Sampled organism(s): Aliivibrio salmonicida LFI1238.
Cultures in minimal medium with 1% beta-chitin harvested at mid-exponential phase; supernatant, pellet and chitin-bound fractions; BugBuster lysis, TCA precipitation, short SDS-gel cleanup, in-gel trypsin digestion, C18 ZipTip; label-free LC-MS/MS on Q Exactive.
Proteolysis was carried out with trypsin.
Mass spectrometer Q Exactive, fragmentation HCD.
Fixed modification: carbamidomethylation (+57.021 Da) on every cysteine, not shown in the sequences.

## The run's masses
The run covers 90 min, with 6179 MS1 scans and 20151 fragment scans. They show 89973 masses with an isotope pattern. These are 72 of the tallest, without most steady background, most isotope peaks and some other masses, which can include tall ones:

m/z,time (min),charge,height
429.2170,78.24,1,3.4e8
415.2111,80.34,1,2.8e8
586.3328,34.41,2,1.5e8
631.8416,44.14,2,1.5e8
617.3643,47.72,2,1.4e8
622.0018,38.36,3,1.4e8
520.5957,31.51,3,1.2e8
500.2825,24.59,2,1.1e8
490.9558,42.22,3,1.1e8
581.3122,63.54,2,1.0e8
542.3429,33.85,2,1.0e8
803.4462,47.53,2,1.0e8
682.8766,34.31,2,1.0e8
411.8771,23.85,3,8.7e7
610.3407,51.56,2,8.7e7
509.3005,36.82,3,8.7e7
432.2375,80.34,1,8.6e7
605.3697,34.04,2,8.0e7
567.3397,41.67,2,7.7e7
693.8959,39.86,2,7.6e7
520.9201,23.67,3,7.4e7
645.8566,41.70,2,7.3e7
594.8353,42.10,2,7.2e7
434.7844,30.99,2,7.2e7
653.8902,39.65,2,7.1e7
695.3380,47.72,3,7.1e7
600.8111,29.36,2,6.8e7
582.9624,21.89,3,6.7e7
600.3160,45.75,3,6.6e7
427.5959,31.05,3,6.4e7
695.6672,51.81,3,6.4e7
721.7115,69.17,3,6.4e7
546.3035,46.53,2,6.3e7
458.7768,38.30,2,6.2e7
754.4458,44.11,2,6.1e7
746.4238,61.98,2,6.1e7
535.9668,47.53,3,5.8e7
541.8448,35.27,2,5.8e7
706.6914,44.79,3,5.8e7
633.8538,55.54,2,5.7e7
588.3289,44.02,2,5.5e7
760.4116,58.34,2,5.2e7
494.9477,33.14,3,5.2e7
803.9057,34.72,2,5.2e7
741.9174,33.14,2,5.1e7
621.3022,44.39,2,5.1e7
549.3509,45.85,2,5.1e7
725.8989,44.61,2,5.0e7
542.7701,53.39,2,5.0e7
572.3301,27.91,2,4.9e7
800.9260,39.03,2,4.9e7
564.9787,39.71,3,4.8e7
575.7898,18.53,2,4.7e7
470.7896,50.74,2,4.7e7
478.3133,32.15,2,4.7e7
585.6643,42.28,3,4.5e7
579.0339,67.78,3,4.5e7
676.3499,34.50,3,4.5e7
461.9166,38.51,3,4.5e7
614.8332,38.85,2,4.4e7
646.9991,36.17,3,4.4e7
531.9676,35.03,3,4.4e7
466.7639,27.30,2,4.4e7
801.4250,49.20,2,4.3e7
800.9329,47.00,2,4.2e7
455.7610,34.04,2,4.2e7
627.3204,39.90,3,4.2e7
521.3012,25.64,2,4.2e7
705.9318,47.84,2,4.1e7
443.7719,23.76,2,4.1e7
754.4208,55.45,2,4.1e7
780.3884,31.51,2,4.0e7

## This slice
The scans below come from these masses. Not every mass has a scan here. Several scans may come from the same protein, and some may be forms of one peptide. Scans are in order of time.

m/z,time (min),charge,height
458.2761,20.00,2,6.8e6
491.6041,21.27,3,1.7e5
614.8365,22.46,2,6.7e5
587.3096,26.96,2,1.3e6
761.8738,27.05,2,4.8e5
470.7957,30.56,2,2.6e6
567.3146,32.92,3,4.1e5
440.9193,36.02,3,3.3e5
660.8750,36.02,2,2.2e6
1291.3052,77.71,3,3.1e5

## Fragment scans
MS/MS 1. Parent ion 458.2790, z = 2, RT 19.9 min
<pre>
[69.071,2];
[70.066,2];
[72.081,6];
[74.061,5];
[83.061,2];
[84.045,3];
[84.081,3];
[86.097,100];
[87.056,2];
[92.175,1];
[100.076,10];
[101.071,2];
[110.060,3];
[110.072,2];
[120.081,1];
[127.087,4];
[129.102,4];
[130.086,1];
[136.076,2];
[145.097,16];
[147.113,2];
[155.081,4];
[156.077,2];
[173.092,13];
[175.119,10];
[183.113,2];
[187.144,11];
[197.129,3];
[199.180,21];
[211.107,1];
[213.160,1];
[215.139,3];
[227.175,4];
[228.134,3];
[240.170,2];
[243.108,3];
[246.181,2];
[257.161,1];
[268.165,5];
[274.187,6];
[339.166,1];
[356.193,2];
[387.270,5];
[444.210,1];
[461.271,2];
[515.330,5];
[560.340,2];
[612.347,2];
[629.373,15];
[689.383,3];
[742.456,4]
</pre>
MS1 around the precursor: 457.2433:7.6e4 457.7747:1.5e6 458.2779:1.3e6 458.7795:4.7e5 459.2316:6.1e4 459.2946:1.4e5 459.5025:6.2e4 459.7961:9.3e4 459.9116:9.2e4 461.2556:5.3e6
Assignments:
m/z 175.119: y1
m/z 274.187: y2
m/z 387.270: y3
m/z 515.330: y4
m/z 629.373: y5
m/z 742.456: y6
m/z 173.092: b2
m/z 257.161: y2-NH3
m/z 612.347: y5-NH3
m/z 155.081: b2-H2O
m/z 268.165: b3-H2O
m/z 145.097: a2
m/z 187.144: int TI-CO
m/z 197.129: int TI-H2O
m/z 213.160: int LV
m/z 215.139: int TI
m/z 228.134: int IN
m/z 243.108: int NQ
m/z 356.193: int INQ
m/z 72.081: imm(V)
m/z 74.061: imm(T)
m/z 84.045: imm(Q-NH3)
m/z 86.097: imm(L/I)
m/z 87.056: imm(N)
m/z 101.071: imm(Q)
Peptide candidates:
1) ATINQLVR isolated at M+1 (prob. 90%)
2) LIEVSGAVK (prob. 5%)

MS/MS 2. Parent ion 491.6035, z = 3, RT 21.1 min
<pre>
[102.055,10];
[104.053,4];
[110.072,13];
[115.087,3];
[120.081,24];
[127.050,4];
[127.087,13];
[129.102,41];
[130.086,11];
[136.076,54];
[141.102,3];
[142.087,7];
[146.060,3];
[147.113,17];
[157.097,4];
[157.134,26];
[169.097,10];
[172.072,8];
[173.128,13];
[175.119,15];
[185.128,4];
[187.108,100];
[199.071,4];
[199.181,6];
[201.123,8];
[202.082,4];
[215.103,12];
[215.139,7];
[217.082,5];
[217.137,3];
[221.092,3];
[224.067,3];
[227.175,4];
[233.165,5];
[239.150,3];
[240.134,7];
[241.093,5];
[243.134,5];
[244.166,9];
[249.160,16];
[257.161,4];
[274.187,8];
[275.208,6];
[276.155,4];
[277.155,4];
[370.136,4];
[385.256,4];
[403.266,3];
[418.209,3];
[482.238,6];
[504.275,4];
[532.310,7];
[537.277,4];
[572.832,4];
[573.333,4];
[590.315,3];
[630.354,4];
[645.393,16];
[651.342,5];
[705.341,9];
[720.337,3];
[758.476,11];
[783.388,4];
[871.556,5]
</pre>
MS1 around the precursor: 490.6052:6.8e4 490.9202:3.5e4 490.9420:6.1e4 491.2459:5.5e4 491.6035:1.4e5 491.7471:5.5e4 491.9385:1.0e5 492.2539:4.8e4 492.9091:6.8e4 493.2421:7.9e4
Assignments:
m/z 147.113: y1
m/z 275.208: y2
m/z 403.266: y3
m/z 532.310: y4
m/z 645.393: y5
m/z 758.476: y6
m/z 871.556: y7
m/z 572.832: y10++
m/z 215.103: b2
m/z 129.102: y1-H2O
m/z 130.086: y1-NH3
m/z 385.256: y3-H2O
m/z 187.108: a2
m/z 102.055: imm(E)
m/z 573.333: y10++ iso1
Peptide candidates:
1) DVNGSELIIEQKK (prob. 99%)

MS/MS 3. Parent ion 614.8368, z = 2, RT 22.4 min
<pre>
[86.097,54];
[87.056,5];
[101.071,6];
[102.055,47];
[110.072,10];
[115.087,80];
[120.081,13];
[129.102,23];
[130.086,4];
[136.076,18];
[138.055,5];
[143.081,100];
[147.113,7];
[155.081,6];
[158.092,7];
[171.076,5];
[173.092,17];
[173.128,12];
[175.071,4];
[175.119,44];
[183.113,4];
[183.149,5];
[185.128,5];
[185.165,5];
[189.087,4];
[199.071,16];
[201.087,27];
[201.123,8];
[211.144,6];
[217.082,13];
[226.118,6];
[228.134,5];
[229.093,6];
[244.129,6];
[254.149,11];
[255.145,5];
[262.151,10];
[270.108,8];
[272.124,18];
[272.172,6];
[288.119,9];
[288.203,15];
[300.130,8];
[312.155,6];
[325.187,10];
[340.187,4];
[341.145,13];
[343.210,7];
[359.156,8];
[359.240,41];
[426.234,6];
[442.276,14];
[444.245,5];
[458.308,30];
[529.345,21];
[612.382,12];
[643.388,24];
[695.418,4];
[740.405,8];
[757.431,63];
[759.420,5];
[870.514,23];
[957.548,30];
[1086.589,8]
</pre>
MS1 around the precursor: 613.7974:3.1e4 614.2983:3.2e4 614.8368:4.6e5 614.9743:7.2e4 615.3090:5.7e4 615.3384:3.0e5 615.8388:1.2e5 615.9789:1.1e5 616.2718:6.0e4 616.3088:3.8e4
Assignments:
m/z 175.119: y1
m/z 288.203: y2
m/z 359.240: y3
m/z 458.308: y4
m/z 529.345: y5
m/z 643.388: y6
m/z 757.431: y7
m/z 870.514: y8
m/z 957.548: y9
m/z 1086.589: y10
m/z 143.081: b2
m/z 272.124: b3
m/z 359.156: b4
m/z 158.092: y1-NH3
m/z 740.405: y7-NH3
m/z 341.145: b4-H2O
m/z 115.087: a2
m/z 244.129: a3
m/z 173.092: int AE-CO
m/z 173.128: int SL-CO
m/z 183.113: int SL-H2O
m/z 185.128: int AL
m/z 189.087: int ES-CO
m/z 199.071: int ES-H2O
m/z 201.087: int AE
m/z 201.123: int SL
m/z 217.082: int ES
m/z 228.134: int LN
m/z 229.093: int NN
m/z 270.108: int AES-H2O
m/z 288.119: int AES
m/z 300.130: int NNA
m/z 86.097: imm(L/I)
m/z 87.056: imm(N)
m/z 102.055: imm(E)
Peptide candidates:
1) AAESLNNAVALR (prob. 99%)

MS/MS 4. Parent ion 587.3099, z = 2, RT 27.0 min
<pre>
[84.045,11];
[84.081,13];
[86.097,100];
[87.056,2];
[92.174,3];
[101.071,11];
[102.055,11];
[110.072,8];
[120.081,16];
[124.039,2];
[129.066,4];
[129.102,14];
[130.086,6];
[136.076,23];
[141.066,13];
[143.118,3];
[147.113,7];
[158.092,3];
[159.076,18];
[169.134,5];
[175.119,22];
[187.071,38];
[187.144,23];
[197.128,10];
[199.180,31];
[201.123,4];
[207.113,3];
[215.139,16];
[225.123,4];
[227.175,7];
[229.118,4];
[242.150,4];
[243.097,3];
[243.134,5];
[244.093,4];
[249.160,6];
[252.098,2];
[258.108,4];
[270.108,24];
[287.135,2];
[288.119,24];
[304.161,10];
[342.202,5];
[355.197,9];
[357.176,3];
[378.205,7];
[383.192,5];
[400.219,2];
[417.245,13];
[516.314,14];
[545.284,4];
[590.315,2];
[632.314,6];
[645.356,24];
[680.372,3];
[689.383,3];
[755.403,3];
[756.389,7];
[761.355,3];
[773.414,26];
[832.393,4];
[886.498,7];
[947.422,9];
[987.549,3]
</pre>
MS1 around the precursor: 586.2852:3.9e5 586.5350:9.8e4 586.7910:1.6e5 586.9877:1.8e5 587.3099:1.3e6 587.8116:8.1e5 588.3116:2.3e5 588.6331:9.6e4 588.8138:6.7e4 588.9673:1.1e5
Assignments:
m/z 175.119: y1
m/z 304.161: y2
m/z 417.245: y3
m/z 516.314: y4
m/z 645.356: y5
m/z 773.414: y6
m/z 886.498: y7
m/z 987.549: y8
m/z 187.071: b2
m/z 288.119: b3
m/z 158.092: y1-NH3
m/z 287.135: y2-NH3
m/z 400.219: y3-NH3
m/z 755.403: y6-H2O
m/z 756.389: y6-NH3
m/z 378.205: y6-H2O++
m/z 270.108: b3-H2O
m/z 383.192: b4-H2O
m/z 159.076: a2
m/z 187.144: int TL-CO
m/z 197.128: int TL-H2O
m/z 201.123: int EV-CO
m/z 215.139: int TL
m/z 225.123: int IE-H2O
m/z 229.118: int EV
m/z 242.150: int LQ
m/z 243.134: int IE
m/z 258.108: int QE
m/z 342.202: int EVI
m/z 357.176: int QEV
m/z 84.045: imm(E-H2O)
m/z 86.097: imm(L/I)
m/z 101.071: imm(Q)
m/z 102.055: imm(E)
Peptide candidates:
1) GETLQEVIER (prob. 99%)

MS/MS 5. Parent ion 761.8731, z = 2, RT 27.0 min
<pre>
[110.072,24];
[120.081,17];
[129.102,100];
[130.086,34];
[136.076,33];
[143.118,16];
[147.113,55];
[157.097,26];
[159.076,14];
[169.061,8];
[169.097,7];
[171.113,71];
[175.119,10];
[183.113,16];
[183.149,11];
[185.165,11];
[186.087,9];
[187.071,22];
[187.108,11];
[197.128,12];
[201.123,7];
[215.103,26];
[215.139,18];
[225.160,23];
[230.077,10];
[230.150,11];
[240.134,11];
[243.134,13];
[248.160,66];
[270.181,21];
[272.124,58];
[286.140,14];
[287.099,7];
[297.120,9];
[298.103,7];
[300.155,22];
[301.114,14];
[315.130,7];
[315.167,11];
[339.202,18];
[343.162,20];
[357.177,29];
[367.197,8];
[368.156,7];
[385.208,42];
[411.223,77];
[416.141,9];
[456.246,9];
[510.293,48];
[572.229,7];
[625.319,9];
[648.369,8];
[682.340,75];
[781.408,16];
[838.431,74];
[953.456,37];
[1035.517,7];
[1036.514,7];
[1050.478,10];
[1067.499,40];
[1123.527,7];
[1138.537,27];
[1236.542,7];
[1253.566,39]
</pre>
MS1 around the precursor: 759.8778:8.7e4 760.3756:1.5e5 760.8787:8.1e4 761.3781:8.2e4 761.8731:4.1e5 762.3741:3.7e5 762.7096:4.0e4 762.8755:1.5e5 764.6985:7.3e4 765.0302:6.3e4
Assignments: -
Peptide candidates: unassigned

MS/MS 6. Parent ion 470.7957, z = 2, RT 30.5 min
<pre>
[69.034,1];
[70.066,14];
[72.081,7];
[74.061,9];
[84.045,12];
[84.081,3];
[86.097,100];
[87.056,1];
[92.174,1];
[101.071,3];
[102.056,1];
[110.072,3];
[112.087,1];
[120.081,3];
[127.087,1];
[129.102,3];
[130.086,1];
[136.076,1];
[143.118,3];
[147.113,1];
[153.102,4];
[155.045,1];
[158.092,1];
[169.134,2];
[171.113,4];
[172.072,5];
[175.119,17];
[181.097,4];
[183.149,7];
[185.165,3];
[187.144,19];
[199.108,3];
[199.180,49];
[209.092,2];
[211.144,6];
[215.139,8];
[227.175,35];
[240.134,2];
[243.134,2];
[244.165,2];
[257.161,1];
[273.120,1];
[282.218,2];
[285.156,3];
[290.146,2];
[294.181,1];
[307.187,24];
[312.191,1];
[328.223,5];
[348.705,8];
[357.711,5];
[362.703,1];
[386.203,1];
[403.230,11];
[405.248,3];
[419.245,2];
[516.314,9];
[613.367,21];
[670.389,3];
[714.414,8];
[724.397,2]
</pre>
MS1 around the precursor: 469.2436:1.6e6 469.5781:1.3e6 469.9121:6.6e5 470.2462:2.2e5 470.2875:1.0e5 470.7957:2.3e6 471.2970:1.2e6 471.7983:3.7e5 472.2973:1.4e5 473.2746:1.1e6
Assignments:
m/z 175.119: y1
m/z 290.146: y2
m/z 403.230: y3
m/z 516.314: y4
m/z 613.367: y5
m/z 307.187: y5++
m/z 714.414: y6
m/z 357.711: y6++
m/z 227.175: b2
m/z 328.223: b3
m/z 158.092: y1-NH3
m/z 273.120: y2-NH3
m/z 386.203: y3-NH3
m/z 348.705: y6-H2O++
m/z 405.248: y7-H2O++
m/z 199.180: a2
m/z 171.113: int TP-CO
m/z 181.097: int TP-H2O
m/z 183.149: int PI-CO
m/z 187.144: int LT-CO
m/z 199.108: int TP
m/z 211.144: int PI
m/z 215.139: int LT
m/z 294.181: int LTP-H2O
m/z 312.191: int LTP
m/z 70.066: imm(P)
m/z 74.061: imm(T)
m/z 86.097: imm(L/I)
m/z 112.087: imm(R-NH3)
Peptide candidates:
1) LLTPIIDR (prob. 99%)

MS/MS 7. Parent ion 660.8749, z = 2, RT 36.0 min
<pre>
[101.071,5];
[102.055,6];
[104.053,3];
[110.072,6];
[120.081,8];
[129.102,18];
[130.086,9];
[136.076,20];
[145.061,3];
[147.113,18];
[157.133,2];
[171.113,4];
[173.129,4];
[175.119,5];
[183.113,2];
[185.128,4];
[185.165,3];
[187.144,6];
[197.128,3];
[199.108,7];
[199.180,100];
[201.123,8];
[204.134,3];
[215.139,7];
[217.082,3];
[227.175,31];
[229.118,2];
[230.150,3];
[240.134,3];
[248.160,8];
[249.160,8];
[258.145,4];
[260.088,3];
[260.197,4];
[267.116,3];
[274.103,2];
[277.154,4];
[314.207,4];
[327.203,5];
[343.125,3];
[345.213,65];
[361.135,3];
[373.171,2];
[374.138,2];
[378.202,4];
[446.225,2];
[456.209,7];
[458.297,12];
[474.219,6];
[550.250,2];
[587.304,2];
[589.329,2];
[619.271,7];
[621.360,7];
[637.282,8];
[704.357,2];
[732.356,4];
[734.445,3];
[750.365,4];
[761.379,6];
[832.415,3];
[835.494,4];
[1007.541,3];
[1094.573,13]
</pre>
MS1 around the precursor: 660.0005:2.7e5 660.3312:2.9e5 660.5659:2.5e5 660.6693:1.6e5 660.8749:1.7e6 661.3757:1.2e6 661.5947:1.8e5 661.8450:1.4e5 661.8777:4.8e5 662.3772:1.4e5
Assignments:
m/z 147.113: y1
m/z 248.160: y2
m/z 345.213: y3
m/z 458.297: y4
m/z 621.360: y5
m/z 734.445: y6
m/z 835.494: y7
m/z 1007.541: y9
m/z 1094.573: y10
m/z 227.175: b2
m/z 314.207: b3
m/z 587.304: b6
m/z 129.102: y1-H2O
m/z 130.086: y1-NH3
m/z 230.150: y2-H2O
m/z 327.203: y3-H2O
m/z 199.180: a2
m/z 145.061: int SG
m/z 171.113: int PT-CO
m/z 187.144: int TL-CO
m/z 197.128: int TL-H2O
m/z 199.108: int PT
m/z 215.139: int TL
m/z 217.082: int DT
m/z 240.134: int LSG-H2O
m/z 249.160: int LY-CO
m/z 258.145: int LSG
m/z 260.088: int SGD
m/z 274.103: int GDT
m/z 277.154: int LY
m/z 361.135: int SGDT
m/z 373.171: int LSGD
m/z 378.202: int TLY
m/z 136.076: imm(Y)
Peptide candidates:
1) LLSGDTLYIPTK (prob. 99%)
Looks chimeric with: LSPEM[Oxidation]VSATTLAGDEITAR (3+), giving y1 175.119, b2 201.123, y5 589.329, y6 704.357, y7 761.379, y8 832.415

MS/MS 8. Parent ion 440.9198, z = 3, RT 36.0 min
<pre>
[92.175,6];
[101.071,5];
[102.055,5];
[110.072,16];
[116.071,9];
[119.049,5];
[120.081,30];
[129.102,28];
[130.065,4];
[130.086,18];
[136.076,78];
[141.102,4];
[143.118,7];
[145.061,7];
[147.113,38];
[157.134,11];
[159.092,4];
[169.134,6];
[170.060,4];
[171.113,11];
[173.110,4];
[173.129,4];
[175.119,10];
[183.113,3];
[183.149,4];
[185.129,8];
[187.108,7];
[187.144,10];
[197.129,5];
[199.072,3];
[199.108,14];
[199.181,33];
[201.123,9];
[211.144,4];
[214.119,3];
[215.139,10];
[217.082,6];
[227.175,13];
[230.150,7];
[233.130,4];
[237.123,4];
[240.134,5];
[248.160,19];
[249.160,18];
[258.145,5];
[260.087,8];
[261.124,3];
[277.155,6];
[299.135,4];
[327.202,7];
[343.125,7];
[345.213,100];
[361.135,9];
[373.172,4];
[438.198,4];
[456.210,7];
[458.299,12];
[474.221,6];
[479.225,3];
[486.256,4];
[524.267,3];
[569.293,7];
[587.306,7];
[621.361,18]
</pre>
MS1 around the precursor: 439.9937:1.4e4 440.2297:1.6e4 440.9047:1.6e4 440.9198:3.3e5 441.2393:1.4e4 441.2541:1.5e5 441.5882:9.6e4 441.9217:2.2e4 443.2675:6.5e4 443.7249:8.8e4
Same neutral mass as scan 7, at another charge and at about the same time. Recurring here: that scan's b2, b6, y1, y2, y3, y4 and y5.
Assignments:
m/z 147.113: y1
m/z 248.160: y2
m/z 345.213: y3
m/z 173.110: y3++
m/z 458.299: y4
m/z 621.361: y5
m/z 227.175: b2
m/z 486.256: b5
m/z 587.306: b6
m/z 129.102: y1-H2O
m/z 130.086: y1-NH3
m/z 230.150: y2-H2O
m/z 116.071: y2-NH3++
m/z 327.202: y3-H2O
m/z 569.293: b6-H2O
m/z 199.181: a2
m/z 145.061: int SG
m/z 171.113: int PT-CO
m/z 173.129: int LS-CO
m/z 183.113: int LS-H2O
m/z 183.149: int IP-CO
m/z 187.144: int TL-CO
m/z 197.129: int TL-H2O
m/z 199.072: int DT-H2O
m/z 199.108: int PT
m/z 201.123: int LS
m/z 211.144: int IP
m/z 215.139: int TL
m/z 217.082: int DT
m/z 240.134: int LSG-H2O
m/z 249.160: int LY-CO
m/z 258.145: int LSG
m/z 260.087: int SGD
m/z 277.155: int LY
m/z 361.135: int SGDT
m/z 373.172: int LSGD
m/z 136.076: imm(Y)
Peptide candidates:
1) LLSGDTLYIPTK (prob. 99%)

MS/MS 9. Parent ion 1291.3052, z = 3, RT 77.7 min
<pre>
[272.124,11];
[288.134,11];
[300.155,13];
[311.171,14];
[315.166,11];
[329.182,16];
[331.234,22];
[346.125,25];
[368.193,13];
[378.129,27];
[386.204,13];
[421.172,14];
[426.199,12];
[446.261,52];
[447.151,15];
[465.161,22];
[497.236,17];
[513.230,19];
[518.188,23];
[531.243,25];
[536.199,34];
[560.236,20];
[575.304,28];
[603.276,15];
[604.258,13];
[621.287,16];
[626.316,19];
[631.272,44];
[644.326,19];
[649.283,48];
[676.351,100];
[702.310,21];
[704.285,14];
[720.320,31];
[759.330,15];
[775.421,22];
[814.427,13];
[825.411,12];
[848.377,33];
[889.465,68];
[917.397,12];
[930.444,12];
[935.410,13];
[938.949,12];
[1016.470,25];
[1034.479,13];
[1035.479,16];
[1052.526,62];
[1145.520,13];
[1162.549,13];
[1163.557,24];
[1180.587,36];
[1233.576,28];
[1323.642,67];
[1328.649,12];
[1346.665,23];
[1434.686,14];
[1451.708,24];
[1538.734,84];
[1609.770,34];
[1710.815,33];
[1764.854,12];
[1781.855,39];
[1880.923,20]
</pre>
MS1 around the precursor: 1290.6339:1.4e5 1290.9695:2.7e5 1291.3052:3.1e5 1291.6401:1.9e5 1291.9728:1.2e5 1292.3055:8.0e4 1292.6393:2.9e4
Assignments:
m/z 446.261: y4
m/z 814.427: b7
m/z 1016.470: b9
m/z 1764.854: b15
m/z 1538.734: b26++
m/z 497.236: y9-NH3++
m/z 426.199: b4-H2O
m/z 329.182: a3
Peptide candidates:
1) ENLSLKESDQIFVFNSGLDLDYWFKSYADAEVK isolated at M+1 (prob. 30%)

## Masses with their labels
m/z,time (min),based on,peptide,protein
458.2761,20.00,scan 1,ATINQLVR isolated at M+1,rpsL
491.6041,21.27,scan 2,DVNGSELIIEQKK,Periplasmic protein involved in polysaccharide export (B6EPI2)
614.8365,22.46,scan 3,AAESLNNAVALR,Periplasmic protein involved in polysaccharide export (B6EPI2)
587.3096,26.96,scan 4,GETLQEVIER,Periplasmic protein involved in polysaccharide export (B6EPI2)
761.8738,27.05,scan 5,unknown,-
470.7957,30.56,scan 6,LLTPIIDR,Periplasmic protein involved in polysaccharide export (B6EPI2)
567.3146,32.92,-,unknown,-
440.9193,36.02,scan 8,LLSGDTLYIPTK,Periplasmic protein involved in polysaccharide export (B6EPI2)
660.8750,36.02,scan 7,LLSGDTLYIPTK,Periplasmic protein involved in polysaccharide export (B6EPI2)
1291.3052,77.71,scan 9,ENLSLKESDQIFVFNSGLDLDYWFKSYADAEVK isolated at M+1 (only a guess),"Periplasmic protein involved in polysaccharide export (B6EPI2), if the peptide is right"

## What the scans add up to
- Scans 2, 3, 4, 6, 7 and 8: 5 peptides of Periplasmic protein involved in polysaccharide export (VSAL_I0277, B6EPI2). These scans cover residues 262-273, 354-365, 515-522, 581-593 and 647-656 of its 869 residues. Scan 9 may belong here too.